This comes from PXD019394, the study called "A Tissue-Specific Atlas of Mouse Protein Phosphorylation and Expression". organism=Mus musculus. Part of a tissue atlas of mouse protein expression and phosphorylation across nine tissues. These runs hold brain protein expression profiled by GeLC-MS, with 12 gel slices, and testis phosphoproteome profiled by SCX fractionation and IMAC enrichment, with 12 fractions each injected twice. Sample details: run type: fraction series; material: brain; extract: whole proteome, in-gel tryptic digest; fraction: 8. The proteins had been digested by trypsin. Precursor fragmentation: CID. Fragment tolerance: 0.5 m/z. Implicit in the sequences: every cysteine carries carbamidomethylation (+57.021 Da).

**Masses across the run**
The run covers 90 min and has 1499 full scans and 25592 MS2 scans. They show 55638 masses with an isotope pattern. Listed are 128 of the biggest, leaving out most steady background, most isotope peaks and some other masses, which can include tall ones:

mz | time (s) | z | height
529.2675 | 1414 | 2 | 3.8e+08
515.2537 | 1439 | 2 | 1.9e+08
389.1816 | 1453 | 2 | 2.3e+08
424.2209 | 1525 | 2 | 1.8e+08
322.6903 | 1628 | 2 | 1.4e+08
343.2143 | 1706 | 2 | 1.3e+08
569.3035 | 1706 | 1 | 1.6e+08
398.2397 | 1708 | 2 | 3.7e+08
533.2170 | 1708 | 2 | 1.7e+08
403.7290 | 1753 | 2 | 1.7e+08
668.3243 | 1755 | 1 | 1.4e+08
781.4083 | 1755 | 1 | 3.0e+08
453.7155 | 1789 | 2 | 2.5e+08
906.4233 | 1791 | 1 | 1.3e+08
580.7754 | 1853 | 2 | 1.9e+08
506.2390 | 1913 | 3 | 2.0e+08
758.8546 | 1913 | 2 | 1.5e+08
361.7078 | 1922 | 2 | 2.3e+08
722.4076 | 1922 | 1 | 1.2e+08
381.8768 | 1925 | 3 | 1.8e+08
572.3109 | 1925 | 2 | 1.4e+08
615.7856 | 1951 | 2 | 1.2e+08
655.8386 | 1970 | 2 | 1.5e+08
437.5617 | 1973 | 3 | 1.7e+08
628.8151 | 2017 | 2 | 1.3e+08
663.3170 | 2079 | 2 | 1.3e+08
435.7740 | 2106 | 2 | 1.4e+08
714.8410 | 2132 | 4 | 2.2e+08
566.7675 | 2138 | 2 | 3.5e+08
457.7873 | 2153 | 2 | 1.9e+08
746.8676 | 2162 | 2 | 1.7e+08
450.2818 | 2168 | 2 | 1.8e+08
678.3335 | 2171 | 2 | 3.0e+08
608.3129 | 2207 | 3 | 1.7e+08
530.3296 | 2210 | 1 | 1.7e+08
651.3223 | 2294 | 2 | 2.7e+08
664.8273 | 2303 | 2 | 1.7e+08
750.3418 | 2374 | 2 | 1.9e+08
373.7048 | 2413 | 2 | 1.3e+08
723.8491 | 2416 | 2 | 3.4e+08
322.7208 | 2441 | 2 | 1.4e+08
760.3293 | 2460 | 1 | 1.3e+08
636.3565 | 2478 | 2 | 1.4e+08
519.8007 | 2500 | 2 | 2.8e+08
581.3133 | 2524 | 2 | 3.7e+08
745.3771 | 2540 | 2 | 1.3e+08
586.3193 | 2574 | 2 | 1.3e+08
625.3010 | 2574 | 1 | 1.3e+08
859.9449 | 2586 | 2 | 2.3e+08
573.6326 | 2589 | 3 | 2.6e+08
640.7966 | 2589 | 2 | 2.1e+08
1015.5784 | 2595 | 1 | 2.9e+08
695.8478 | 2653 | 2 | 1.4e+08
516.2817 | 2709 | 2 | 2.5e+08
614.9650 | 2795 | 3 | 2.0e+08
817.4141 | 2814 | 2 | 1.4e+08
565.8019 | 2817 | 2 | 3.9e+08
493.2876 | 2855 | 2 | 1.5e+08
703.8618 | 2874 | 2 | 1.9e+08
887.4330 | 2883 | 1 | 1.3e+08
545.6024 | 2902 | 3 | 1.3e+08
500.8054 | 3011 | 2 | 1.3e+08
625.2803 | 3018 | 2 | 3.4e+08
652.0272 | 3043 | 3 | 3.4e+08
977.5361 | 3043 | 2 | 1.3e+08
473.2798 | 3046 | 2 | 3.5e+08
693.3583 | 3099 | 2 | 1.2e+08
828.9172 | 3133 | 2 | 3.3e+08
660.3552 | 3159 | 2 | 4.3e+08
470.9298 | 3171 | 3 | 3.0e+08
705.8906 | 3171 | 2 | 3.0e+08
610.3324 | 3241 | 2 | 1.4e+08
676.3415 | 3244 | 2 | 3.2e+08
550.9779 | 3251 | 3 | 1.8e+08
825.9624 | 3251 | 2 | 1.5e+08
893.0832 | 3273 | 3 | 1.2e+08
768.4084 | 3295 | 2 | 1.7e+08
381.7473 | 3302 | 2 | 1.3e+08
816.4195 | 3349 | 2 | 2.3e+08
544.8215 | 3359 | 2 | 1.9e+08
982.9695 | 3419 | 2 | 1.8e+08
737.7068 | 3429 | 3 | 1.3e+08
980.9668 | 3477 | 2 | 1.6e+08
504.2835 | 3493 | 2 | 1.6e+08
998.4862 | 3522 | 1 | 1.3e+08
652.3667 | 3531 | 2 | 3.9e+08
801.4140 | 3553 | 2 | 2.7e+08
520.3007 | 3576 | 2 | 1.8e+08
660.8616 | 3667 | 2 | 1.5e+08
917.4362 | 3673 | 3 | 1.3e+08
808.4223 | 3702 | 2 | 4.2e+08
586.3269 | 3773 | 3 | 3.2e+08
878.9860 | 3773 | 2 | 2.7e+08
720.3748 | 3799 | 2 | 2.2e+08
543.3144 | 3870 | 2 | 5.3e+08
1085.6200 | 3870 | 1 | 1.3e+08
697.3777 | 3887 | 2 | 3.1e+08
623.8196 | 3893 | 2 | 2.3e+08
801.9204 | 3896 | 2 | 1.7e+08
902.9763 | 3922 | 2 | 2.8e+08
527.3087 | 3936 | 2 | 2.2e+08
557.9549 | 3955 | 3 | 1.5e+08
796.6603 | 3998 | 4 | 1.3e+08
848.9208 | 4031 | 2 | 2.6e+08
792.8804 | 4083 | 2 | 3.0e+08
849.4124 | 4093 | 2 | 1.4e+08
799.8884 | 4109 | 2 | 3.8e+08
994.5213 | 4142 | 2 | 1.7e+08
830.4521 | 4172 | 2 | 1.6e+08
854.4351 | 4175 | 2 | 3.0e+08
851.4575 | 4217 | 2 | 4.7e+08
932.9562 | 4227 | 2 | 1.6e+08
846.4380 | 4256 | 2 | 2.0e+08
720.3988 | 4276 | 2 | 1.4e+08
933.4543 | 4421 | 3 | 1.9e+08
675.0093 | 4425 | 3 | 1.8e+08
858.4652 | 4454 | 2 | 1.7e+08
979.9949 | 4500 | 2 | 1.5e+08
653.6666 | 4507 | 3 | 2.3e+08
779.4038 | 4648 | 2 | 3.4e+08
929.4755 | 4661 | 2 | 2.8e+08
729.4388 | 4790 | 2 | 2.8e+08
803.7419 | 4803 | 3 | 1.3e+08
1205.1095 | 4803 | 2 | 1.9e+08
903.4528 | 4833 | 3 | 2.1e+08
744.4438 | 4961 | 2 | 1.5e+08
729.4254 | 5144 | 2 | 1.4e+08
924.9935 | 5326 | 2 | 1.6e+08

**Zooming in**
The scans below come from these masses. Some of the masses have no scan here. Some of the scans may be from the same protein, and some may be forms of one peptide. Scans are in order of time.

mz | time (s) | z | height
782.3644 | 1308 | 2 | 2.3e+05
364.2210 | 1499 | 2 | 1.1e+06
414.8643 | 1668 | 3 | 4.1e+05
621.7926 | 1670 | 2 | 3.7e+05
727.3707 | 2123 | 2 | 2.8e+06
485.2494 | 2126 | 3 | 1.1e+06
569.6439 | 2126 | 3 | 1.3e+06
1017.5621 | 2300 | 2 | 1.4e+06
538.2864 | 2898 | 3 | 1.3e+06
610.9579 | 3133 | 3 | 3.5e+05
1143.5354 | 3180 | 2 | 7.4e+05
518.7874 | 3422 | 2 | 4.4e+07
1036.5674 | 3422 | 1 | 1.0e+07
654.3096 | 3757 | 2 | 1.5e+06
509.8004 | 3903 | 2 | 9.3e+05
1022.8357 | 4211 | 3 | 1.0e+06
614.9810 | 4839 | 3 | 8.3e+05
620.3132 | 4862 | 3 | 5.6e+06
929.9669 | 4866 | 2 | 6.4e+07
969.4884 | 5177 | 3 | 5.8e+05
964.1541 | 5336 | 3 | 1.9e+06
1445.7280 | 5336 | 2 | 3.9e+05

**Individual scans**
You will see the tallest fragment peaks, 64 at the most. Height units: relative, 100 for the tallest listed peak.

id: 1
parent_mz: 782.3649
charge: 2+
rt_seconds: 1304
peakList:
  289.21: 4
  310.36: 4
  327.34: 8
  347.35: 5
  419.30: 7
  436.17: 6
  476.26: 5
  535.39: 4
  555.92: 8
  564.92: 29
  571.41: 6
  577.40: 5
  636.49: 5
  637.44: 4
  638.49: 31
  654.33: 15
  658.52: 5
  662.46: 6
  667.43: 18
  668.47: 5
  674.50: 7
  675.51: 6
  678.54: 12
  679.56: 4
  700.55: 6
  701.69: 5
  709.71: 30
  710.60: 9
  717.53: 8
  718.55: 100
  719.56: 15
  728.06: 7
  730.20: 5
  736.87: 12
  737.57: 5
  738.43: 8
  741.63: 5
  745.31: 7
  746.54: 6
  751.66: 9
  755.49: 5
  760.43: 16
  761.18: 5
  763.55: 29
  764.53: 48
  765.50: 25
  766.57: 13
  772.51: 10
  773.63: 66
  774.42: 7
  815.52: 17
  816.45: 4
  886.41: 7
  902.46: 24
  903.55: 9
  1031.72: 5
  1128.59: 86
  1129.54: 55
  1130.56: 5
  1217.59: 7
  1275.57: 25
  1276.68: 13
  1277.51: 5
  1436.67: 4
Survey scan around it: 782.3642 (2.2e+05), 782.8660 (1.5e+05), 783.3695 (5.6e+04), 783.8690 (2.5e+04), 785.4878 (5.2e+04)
Identified fragments:
289.21: b2
347.35: y3
419.30: b3-NH3
436.17: b3
476.26: y4
564.92: y10^2
577.40: y5
638.49: y11^2
662.46: b5
678.54: y6
679.56: y6 13C
718.55: y12^2
773.63: p-H2O^2
815.52: y7
816.45: y7 13C
886.41: b7
902.46: y8
903.55: y8 13C
1031.72: y9
1128.59: y10
1129.54: y10 13C
1217.59: b10
1275.57: y11
1276.68: y11 13C
ID: KCFPESHTTEATR
Reliability: 99%

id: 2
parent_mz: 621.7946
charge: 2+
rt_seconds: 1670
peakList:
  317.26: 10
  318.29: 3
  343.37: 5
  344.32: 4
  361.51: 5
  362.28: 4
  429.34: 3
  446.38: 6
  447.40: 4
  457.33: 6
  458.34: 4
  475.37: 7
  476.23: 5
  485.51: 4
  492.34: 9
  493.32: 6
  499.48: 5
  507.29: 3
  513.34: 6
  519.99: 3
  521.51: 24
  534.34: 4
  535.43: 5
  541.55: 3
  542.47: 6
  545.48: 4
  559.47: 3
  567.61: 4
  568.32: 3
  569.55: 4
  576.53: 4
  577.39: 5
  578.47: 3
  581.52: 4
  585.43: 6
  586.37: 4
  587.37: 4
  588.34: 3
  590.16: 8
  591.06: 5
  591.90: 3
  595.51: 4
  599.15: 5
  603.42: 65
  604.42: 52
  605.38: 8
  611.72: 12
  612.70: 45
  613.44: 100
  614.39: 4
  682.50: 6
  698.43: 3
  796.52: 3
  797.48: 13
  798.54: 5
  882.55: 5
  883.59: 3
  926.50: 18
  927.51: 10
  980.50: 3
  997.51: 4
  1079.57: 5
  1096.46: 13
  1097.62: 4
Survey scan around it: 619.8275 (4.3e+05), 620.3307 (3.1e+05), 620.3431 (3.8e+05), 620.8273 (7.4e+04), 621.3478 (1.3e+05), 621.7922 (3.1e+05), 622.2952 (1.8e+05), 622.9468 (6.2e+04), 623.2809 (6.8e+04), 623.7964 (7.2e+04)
Identified fragments:
317.26: b3 or y3
446.38: y4
545.48: y5
612.70: p-H2O^2
682.50: y6
698.43: b6
797.48: y7
798.54: y7 13C
926.50: b8 or y8
997.51: b9
1096.46: b10
1097.62: b10 13C
ID: CGVEDHVEAVK
Reliability: 99%

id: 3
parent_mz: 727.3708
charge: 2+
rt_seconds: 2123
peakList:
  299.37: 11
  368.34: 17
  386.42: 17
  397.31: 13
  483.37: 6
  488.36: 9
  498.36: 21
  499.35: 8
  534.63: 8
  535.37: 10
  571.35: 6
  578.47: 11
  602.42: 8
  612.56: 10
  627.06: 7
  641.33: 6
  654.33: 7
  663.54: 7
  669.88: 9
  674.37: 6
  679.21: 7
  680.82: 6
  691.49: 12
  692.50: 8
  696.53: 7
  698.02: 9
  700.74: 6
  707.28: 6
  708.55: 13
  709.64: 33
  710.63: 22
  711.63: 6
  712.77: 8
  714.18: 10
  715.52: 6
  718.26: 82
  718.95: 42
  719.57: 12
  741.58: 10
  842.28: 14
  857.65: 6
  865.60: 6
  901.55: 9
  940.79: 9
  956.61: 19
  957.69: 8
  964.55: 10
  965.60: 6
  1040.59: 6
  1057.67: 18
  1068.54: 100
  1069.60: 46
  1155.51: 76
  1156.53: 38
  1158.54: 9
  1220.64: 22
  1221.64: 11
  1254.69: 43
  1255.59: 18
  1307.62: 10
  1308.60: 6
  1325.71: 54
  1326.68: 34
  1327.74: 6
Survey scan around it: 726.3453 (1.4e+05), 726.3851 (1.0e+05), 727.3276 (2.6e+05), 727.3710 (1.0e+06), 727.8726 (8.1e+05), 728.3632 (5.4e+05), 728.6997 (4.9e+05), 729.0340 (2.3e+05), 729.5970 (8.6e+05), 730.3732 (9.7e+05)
Identified fragments:
299.37: b3
368.34: b4-H2O
386.42: b4
397.31: y3
483.37: b5
498.36: y4
499.35: y4 13C
578.47: y10^2
612.56: b6
663.54: y12^2
718.26: p-H2O^2
857.65: b8
956.61: b9
957.69: b9 13C
1040.59: b10-NH3
1057.67: b10
1068.54: y9
1069.60: y9 13C
1155.51: y10
1156.53: y10 13C
1220.64: b11
1221.64: b11 13C
1254.69: y11
1255.59: y11 13C
1307.62: b12
1325.71: y12
1326.68: y12 13C
ID: KAVSPENMVTYSK
Reliability: 99%

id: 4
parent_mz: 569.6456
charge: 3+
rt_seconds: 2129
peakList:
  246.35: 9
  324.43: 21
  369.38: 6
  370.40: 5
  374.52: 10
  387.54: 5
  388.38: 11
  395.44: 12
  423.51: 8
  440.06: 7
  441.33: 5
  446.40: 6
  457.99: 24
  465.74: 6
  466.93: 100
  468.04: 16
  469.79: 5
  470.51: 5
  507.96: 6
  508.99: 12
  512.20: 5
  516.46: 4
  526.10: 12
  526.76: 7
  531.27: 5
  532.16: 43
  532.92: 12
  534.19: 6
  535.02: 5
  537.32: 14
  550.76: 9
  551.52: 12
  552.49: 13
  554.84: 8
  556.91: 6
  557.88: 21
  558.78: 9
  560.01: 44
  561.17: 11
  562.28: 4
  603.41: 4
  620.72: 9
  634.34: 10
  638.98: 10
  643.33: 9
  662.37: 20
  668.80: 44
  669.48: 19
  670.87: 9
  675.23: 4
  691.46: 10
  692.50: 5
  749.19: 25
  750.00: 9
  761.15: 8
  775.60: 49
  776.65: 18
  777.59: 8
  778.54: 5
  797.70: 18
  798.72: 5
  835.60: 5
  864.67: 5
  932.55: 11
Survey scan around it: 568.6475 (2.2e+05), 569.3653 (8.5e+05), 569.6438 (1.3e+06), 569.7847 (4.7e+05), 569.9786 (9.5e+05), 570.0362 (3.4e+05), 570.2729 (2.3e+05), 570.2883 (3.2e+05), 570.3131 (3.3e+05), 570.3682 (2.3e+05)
Identified fragments:
388.38: b7^2
466.93: y11^2
508.99: b10^2
532.16: y17^3
537.32: b11^2 or a5
620.72: y14^2
634.34: y7
662.37: b6
691.46: y8
692.50: y8 13C
749.19: y16^2
775.60: b7
776.65: b7 13C
797.70: y17^2
835.60: y10
932.55: y11
ID: LPSR(+14.02)PPLPGSGGSQSGAK
Reliability: 85%
Alternatives: another sequence or form (confidence 15%)

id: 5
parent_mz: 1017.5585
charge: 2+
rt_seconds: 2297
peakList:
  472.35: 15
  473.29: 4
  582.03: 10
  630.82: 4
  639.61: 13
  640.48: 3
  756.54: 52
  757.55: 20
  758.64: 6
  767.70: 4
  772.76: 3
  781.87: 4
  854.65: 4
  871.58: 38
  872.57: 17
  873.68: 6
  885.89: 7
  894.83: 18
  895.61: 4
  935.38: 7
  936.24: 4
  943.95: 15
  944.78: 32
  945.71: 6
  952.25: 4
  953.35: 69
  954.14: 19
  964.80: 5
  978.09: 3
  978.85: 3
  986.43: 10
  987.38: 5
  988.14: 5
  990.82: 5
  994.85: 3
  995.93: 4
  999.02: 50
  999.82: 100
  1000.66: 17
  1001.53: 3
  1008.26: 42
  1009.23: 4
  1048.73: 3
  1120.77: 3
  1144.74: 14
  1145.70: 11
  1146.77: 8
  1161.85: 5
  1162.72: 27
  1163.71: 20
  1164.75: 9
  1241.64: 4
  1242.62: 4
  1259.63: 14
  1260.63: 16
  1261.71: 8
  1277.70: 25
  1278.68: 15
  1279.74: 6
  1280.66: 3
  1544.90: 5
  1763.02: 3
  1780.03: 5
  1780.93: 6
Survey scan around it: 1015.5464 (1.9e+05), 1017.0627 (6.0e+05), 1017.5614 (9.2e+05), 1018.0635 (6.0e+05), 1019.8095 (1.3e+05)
Identified fragments:
472.35: y4
473.29: y4 13C
582.03: b10^2
639.61: b11^2
756.54: y7
757.55: y7 13C
871.58: y8
872.57: y8 13C
894.83: b16^2
943.95: b17^2
986.43: y9
987.38: y9 13C
1008.26: p-H2O^2
1144.74: b10-H2O
1162.72: b10
1163.71: b10 13C
1259.63: b11-H2O
1260.63: b11-NH3
1261.71: b11-NH3 13C
1277.70: b11
1278.68: b11 13C
1544.90: b14-NH3
1763.02: y16-NH3
1780.03: y16
1780.93: y16 13C
ID: RPLRPQVVTDDGQVPEVK via the M+1 peak
Reliability: 80%
Alternatives: RPLRPQ(+0.98)VVTDDGQVPEVK (confidence 5%)
Either deamidation, or the instrument picked a heavier isotope.

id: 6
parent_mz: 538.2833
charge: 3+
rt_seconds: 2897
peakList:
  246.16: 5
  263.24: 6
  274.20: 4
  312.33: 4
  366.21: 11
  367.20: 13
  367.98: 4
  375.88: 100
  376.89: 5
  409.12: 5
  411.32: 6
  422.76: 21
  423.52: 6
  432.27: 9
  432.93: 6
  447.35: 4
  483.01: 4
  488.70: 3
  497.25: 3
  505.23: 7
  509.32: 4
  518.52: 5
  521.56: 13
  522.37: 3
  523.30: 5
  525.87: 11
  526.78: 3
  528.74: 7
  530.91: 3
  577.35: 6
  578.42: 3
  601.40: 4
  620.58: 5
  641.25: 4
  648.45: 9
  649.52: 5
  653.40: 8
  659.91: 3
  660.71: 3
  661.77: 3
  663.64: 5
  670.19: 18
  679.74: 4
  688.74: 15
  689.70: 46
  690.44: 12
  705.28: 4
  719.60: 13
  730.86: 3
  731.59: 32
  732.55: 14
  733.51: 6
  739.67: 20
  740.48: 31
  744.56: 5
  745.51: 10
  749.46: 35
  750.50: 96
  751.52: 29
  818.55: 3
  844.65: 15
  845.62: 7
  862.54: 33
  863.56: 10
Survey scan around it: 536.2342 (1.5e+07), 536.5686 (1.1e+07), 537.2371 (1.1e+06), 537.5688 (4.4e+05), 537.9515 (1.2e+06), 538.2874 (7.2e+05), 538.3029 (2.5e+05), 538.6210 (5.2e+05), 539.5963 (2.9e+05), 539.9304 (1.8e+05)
Identified fragments:
312.33: y2
375.88: b7^2
411.32: y3
432.27: b8^2 or y7^2
483.01: y8^2
518.52: y9^2
620.58: y11^2
653.40: y5
670.19: y12^2
750.50: y6
863.56: y7 or b8
ID: (-17.03)-QYVGFATLPNQVHR
Reliability: 90%

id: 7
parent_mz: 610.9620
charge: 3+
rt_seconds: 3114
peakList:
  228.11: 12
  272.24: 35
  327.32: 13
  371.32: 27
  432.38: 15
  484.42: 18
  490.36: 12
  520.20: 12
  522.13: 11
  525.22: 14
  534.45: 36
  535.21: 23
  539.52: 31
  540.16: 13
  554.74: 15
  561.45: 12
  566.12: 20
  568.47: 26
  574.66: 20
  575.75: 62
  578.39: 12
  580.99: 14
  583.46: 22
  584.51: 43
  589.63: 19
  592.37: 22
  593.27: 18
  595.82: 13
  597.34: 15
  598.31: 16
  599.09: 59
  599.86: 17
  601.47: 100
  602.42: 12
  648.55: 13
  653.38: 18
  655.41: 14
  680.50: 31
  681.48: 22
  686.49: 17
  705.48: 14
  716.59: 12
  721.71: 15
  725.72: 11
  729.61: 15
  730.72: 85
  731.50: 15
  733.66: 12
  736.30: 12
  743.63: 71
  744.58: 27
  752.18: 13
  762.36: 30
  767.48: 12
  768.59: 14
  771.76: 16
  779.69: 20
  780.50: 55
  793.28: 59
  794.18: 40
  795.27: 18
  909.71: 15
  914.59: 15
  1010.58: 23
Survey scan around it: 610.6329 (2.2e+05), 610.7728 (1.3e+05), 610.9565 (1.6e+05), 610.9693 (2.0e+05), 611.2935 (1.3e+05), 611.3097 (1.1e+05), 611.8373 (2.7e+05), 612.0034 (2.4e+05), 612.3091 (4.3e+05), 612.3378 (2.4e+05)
Identified fragments:
228.11: b2
272.24: y2
327.32: b3
371.32: y3
432.38: y8^2
490.36: b4
534.45: y4
592.37: b11^2
648.55: y5
653.38: b5
705.48: y6
730.72: b13^2
762.36: y7
768.59: b6
780.50: b14^2
ID: INVYYN(+0.98)EATGGNYVPR
Reliability: 90%

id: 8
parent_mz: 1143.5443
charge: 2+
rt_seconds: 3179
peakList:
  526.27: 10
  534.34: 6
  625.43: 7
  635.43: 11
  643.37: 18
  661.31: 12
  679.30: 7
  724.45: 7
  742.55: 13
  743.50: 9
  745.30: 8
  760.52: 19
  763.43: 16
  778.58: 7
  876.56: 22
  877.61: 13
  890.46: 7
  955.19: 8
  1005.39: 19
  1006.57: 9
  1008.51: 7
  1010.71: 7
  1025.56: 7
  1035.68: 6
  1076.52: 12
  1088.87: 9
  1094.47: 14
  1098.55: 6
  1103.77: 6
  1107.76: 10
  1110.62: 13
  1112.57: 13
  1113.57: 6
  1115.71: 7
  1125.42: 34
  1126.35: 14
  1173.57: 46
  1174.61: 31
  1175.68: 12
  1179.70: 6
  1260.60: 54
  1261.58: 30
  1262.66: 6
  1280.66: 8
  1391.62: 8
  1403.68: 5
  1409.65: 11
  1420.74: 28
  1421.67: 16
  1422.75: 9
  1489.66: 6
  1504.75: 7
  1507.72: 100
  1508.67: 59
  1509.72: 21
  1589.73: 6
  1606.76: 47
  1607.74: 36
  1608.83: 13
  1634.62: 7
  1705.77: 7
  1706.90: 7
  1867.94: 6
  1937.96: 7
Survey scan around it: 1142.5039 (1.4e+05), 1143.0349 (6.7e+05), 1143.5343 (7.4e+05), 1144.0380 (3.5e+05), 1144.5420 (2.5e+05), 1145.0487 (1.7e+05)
Identified fragments:
534.34: y6
635.43: y7
661.31: b6-H2O
679.30: b6
760.52: b7-H2O
763.43: y8
778.58: b7
876.56: y9
877.61: y9 13C
1005.39: y10 or y20^2
1008.51: b9-NH3
1025.56: b9
1076.52: y11
1094.47: b10-H2O
1112.57: b10
1113.57: b10 13C
1173.57: y12
1174.61: y12 13C
1260.60: y13
1261.58: y13 13C
1280.66: b12
1391.62: b13-H2O
1403.68: y14-NH3
1409.65: b13
1420.74: y14
1421.67: y14 13C
1489.66: y15-H2O
1504.75: b14-H2O
1507.72: y15
1508.67: y15 13C
1589.73: y16-NH3
1606.76: y16
1607.74: y16 13C
1705.77: y17
1706.90: y17 13C
1937.96: b18
ID: EFTTTVVSCSPAELQTDASGGK via the M+1 peak
Reliability: 90%

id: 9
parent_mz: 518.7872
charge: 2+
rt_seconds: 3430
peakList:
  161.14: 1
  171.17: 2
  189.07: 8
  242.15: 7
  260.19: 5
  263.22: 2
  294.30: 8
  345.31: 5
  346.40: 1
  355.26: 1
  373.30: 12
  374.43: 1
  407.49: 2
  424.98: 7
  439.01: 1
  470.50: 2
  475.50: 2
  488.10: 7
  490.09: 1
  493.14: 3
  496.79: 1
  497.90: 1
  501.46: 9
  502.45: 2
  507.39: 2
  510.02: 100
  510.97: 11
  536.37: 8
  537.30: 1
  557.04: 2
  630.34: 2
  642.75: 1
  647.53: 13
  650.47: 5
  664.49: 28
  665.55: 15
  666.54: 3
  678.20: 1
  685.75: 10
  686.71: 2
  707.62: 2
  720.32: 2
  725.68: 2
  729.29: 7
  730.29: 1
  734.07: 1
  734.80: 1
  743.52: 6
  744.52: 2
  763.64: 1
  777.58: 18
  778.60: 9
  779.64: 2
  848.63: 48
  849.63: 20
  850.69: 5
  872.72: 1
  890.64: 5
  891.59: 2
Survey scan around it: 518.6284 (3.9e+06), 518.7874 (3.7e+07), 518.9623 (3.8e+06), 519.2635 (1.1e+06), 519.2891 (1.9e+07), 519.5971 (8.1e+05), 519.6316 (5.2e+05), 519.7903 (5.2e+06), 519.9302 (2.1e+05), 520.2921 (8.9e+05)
Identified fragments:
501.46: y4
502.45: y4 13C
510.02: p-H2O^2
536.37: b4
537.30: b4 13C
647.53: b5-NH3
664.49: b5
665.55: b5 13C
777.58: b6
778.60: b6 13C
890.64: b7
891.59: b7 13C
ID: YENEKLIK
Reliability: 90%

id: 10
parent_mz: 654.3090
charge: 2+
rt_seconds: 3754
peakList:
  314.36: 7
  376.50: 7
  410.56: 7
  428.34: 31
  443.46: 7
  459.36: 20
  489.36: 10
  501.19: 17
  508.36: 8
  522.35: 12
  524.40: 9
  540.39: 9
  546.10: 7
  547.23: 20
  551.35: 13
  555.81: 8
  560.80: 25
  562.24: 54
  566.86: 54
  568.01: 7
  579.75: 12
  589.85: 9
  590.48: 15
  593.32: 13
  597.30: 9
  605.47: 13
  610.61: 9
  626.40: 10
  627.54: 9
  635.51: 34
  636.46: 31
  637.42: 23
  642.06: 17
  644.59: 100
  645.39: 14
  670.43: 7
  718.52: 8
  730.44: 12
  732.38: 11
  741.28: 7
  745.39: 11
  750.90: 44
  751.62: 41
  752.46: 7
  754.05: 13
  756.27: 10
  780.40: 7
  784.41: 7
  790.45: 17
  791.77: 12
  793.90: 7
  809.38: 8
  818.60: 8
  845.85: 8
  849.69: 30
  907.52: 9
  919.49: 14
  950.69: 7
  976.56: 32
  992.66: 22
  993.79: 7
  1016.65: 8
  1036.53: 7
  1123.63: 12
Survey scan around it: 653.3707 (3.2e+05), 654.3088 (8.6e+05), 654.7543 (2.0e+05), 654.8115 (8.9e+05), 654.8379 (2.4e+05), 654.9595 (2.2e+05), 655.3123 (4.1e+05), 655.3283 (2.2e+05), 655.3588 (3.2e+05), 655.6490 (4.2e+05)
Identified fragments:
314.36: b3-H2O
459.36: y4
562.24: y10^2
590.48: y5
605.47: b6
718.52: b7
790.45: y7
849.69: b8
919.49: y8
950.69: b9
976.56: y9
1123.63: y10
ID: LAFGESLMTHAM
Reliability: 99%

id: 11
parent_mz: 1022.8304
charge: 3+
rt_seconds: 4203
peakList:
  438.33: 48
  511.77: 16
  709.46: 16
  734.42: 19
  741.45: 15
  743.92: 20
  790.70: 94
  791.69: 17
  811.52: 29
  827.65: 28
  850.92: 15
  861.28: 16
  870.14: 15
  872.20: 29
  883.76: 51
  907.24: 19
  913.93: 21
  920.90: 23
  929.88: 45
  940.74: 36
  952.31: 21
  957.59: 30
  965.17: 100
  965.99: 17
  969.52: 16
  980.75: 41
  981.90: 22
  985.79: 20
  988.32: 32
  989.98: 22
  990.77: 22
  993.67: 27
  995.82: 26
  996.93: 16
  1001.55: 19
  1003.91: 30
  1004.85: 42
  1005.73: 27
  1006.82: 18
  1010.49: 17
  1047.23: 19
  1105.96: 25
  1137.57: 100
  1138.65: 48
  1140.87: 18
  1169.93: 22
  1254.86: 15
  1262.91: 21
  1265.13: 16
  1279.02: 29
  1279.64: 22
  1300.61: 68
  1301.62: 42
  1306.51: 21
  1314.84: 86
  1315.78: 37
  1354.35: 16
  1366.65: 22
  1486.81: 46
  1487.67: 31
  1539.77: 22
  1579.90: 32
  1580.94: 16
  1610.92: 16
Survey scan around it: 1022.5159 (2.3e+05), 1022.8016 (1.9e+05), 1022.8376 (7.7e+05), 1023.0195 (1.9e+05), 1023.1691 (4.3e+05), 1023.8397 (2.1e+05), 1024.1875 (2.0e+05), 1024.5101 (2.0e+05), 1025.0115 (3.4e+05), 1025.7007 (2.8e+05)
Identified fragments:
438.33: y4
511.77: y10^2
709.46: y7
741.45: b13^2
743.92: y13^2
790.70: b14^2
850.92: y15^2
883.76: b15^2
993.67: b9
1105.96: y19^2 or b19-H2O^2
1137.57: y11
1138.65: y11 13C
1279.64: b22^2
1300.61: y12
1301.62: y12 13C
1366.65: b12
1486.81: y13
1487.67: y13 13C
ID: ISVDEALQHPYIN(+0.98)VWYDPSEAEAPPPK
Reliability: 85%
Alternatives: another sequence or form (confidence 15%)

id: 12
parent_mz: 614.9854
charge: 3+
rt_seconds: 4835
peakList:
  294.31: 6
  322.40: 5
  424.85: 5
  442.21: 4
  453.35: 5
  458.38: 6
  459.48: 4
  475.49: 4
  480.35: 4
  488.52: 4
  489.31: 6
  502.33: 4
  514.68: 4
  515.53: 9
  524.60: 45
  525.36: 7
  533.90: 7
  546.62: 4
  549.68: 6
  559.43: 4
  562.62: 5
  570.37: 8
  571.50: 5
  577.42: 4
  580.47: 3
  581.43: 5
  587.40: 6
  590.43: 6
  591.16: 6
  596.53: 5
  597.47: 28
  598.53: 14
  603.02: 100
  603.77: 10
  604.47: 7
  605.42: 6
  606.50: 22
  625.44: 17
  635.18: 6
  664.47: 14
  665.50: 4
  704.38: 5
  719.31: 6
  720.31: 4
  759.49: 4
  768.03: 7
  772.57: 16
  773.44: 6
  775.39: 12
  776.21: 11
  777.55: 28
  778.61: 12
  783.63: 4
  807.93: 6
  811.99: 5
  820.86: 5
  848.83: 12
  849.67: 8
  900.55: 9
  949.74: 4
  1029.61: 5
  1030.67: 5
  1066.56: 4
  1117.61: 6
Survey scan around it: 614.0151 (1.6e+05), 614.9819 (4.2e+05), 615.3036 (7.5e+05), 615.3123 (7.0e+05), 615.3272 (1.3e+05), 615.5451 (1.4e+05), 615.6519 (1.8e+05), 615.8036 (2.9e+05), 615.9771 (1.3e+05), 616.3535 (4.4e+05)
Identified fragments:
294.31: y2
475.49: y8^2
524.60: b11-H2O^2
664.47: y5
665.50: y5 13C
759.49: y6-H2O
775.39: b15^2
777.55: y6
778.61: y6 13C
848.83: b16^2 or y7
949.74: y8
1066.56: b11
ID: MAATFIGN(+0.98)STAIQELFK
Reliability: 60%
Alternatives: another sequence or form (confidence 40%)

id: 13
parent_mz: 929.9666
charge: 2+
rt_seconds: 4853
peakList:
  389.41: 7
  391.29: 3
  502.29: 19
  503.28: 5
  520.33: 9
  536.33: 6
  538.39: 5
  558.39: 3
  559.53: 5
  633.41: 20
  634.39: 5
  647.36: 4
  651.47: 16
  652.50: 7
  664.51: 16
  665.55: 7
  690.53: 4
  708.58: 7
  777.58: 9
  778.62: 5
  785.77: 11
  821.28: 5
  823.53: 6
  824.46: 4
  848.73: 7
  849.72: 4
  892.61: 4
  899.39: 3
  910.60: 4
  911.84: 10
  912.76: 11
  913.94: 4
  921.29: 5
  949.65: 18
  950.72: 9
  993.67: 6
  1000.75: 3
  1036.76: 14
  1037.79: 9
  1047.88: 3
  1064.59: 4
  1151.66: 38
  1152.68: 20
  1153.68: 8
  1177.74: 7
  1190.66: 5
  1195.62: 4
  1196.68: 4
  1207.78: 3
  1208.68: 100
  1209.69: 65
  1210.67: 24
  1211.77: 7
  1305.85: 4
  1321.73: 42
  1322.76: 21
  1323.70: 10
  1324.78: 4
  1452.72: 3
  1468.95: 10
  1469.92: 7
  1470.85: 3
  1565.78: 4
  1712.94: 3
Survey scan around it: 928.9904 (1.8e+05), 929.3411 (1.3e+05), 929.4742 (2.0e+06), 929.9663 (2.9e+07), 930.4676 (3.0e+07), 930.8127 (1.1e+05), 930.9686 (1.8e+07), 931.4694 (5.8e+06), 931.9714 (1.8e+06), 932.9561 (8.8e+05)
Identified fragments:
389.41: y3-H2O
391.29: b4
520.33: b5-H2O
536.33: y4
538.39: b5
633.41: b6-H2O
634.39: b6-H2O 13C
647.36: y5-NH3
651.47: b6
652.50: b6 13C
664.51: y5
665.55: y5 13C
690.53: b7-H2O
708.58: b7
777.58: y6
778.62: y6 13C
785.77: y14^2
821.28: y15^2
823.53: b8
848.73: y7
849.72: y7 13C
892.61: b9-H2O
910.60: b9
921.29: p-H2O^2
949.65: y8
950.72: y8 13C
993.67: b10-H2O
1036.76: y9
1037.79: y9 13C
1064.59: b11-H2O
1151.66: y10
1152.68: y10 13C
1177.74: b12-H2O
1190.66: y11-H2O
1195.62: b12
1196.68: b12 13C
1208.68: y11
1209.69: y11 13C
1305.85: b13-H2O
1321.73: y12
1322.76: y12 13C
1452.72: b14
1468.95: y13
1469.92: y13 13C
1565.78: b15
1712.94: b16
ID: M(+15.99)AATFIGN(+0.98)STAIQELFK
Reliability: 99%

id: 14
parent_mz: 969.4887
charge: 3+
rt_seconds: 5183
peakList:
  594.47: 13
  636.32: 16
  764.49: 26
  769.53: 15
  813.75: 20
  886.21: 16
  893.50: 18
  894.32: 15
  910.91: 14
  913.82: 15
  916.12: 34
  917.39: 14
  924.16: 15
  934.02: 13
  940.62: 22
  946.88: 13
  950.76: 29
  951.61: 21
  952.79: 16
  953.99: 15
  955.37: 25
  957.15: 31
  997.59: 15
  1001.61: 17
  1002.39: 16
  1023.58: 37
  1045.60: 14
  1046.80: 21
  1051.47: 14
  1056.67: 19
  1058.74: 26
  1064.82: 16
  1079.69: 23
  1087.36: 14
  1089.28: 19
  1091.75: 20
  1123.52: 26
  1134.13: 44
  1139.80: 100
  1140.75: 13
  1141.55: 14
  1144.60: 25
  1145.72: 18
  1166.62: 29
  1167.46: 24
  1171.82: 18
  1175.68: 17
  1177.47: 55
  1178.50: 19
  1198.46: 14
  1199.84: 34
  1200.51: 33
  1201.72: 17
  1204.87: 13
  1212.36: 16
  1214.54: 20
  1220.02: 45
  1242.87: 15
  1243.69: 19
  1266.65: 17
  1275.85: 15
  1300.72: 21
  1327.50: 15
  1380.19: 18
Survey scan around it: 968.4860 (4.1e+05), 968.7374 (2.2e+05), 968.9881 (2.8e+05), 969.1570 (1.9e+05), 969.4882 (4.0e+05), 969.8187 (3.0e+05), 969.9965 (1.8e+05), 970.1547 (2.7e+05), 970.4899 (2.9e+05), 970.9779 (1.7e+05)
Identified fragments:
916.12: b16^2
1023.58: y18^2
1089.28: y19^2
1266.65: b22^2
ID: LVQYLLMNPTNDGGQWDM(+15.99)LVNIVEK
Reliability: 50%
Alternatives: LVQYLLM(+15.99)NPTNDGGQWDMLVNIVEK (confidence 5%); another sequence or form (confidence 45%)
The fragments leave the site open.

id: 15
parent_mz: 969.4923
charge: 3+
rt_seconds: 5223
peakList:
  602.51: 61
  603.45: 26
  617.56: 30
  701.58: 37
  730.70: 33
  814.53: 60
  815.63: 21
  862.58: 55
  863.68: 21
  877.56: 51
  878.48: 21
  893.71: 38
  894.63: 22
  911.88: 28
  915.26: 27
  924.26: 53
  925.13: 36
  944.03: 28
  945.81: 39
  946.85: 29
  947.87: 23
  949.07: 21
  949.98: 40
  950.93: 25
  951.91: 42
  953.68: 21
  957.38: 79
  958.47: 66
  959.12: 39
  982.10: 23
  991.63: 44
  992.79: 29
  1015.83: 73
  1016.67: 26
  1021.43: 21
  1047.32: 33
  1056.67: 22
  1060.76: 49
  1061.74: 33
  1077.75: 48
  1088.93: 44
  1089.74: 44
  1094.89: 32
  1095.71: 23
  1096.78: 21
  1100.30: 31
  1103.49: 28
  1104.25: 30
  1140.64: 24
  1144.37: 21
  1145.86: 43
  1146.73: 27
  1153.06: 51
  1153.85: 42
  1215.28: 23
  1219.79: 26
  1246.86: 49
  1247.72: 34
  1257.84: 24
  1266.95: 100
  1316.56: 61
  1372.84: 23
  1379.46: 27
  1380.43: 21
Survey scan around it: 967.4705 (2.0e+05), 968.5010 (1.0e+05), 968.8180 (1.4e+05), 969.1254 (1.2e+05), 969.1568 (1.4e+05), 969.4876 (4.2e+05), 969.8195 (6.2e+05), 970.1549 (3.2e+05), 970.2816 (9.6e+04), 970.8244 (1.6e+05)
Identified fragments:
602.51: y5
603.45: y5 13C
617.56: b5
701.58: y6
730.70: b6
814.53: y7
815.63: y7 13C
877.56: b7
878.48: b7 13C
915.26: b16-H2O^2
924.26: b16^2
945.81: y8
946.85: y8 13C
991.63: b8
992.79: b8 13C
1015.83: y18^2
1047.32: b18^2
1060.76: y9
1061.74: y9 13C
1094.89: b19-H2O^2
1144.37: b20-H2O^2
1145.86: y20^2
1153.06: b20^2
1246.86: y10
1247.72: y10 13C
1257.84: b22-H2O^2
1266.95: b22^2
1316.56: b23^2
ID: LVQYLLM(+15.99)NPTNDGGQWDMLVNIVEK
Reliability: 90%

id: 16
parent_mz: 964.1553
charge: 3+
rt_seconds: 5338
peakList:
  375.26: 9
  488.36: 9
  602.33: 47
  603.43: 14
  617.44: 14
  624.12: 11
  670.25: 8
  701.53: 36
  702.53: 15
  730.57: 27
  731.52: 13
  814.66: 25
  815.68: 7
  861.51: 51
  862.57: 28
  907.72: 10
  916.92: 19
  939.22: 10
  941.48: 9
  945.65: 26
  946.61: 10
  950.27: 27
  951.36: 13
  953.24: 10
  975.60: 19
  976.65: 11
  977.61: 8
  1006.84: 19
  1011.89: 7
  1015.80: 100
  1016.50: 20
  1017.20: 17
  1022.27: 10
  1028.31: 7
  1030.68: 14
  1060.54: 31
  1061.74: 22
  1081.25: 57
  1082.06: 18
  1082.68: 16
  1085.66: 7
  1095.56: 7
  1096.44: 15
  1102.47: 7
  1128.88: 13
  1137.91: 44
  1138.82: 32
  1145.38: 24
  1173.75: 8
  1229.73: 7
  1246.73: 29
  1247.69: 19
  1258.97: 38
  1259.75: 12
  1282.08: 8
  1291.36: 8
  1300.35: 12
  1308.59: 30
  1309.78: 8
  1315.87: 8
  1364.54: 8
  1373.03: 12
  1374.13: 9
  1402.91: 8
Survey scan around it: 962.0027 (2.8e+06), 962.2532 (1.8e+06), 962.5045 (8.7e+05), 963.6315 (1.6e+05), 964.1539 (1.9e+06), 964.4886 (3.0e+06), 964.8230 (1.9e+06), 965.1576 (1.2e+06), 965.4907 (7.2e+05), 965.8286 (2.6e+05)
Compared with scan 15, this peptide measures about 16.01 Da lighter. The peaks in common include scan 15's b5, y5, y6, y7, y8, y9, y10 and y18^2. Shifted by that mass, divided by the ion's charge: that scan's b7 to 861.51, b8 to 975.60, b20^2 to 1145.38, b22^2 to 1258.97, b23^2 to 1308.59.
Identified fragments:
375.26: y3
488.36: y4
602.33: y5
603.43: y5 13C
617.44: b5
624.12: y10^2
701.53: y6
702.53: y6 13C
730.57: b6 or b13^2
814.66: y7
815.68: y7 13C
861.51: b7
862.57: b7 13C
945.65: y8
946.61: y8 13C
975.60: b8
976.65: b8 13C
1015.80: y18^2
1060.54: y9
1081.25: y19^2
1095.56: b19^2
1137.91: y20^2
1145.38: b20^2
1173.75: b10
1229.73: y10-NH3
1246.73: y10
1247.69: y10 13C
1258.97: b22^2
1308.59: b23^2
1373.03: b24^2
1402.91: b12
ID: LVQYLLMNPTNDGGQWDMLVNIVEK
Reliability: 99%

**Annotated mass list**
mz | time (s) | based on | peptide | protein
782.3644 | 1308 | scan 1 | KCFPESHTTEATR | Blmh
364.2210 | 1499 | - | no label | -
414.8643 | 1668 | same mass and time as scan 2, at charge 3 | CGVEDHVEAVK | Aarsd1
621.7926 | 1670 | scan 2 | CGVEDHVEAVK | Aarsd1
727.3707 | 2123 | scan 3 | KAVSPENMVTYSK | Cd200
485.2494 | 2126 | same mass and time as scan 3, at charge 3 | KAVSPENMVTYSK | Cd200
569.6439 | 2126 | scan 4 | LPSR(+14.02)PPLPGSGGSQSGAK | Ppme1
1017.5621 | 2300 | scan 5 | RPLRPQVVTDDGQVPEVK via the M+1 peak (uncertain) | Apmap
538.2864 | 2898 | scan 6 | (-17.03)-QYVGFATLPNQVHR | Septin5
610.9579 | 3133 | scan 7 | INVYYN(+0.98)EATGGNYVPR | Tubb4a
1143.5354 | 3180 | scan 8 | EFTTTVVSCSPAELQTDASGGK via the M+1 peak | Aarsd1
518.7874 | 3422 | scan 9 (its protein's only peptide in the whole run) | YENEKLIK | Ifih1 (rests on one peptide)
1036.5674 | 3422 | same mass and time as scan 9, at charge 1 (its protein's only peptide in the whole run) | YENEKLIK | Ifih1 (rests on one peptide)
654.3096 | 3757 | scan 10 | LAFGESLMTHAM | Blmh
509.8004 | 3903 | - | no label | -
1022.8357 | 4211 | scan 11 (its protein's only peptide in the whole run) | ISVDEALQHPYIN(+0.98)VWYDPSEAEAPPPK | Mapk8 (rests on one peptide)
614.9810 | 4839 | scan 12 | MAATFIGN(+0.98)STAIQELFK (uncertain) | Tubb4a, if the peptide is right
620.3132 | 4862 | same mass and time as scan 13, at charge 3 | M(+15.99)AATFIGN(+0.98)STAIQELFK | Tubb4a
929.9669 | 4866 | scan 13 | M(+15.99)AATFIGN(+0.98)STAIQELFK | Tubb4a
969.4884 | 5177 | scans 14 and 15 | LVQYLLM(+15.99)NPTNDGGQWDMLVNIVEK | Blmh
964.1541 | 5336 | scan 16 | LVQYLLMNPTNDGGQWDMLVNIVEK | Blmh
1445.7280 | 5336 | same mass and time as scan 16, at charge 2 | LVQYLLMNPTNDGGQWDMLVNIVEK | Blmh

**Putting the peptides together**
- Scans 1, 10, 15 and 16: 3 peptides of Bleomycin hydrolase (Blmh, Q8R016). These scans cover residues 132-156, 163-175 and 363-374 of its 455 residues. Scan 14 may belong here too.
- Scans 2 and 8: 2 peptides of Alanyl-tRNA editing protein Aarsd1 (Aarsd1, Q3THG9). These scans cover residues 13-34 and 266-276 of its 412 residues.
- Scans 7 and 13: 2 peptides of Tubulin beta-4A chain (Tubb4a, Q9D6F9). These scans cover residues 47-62 and 363-379 of its 444 residues. Scan 12 may belong here too.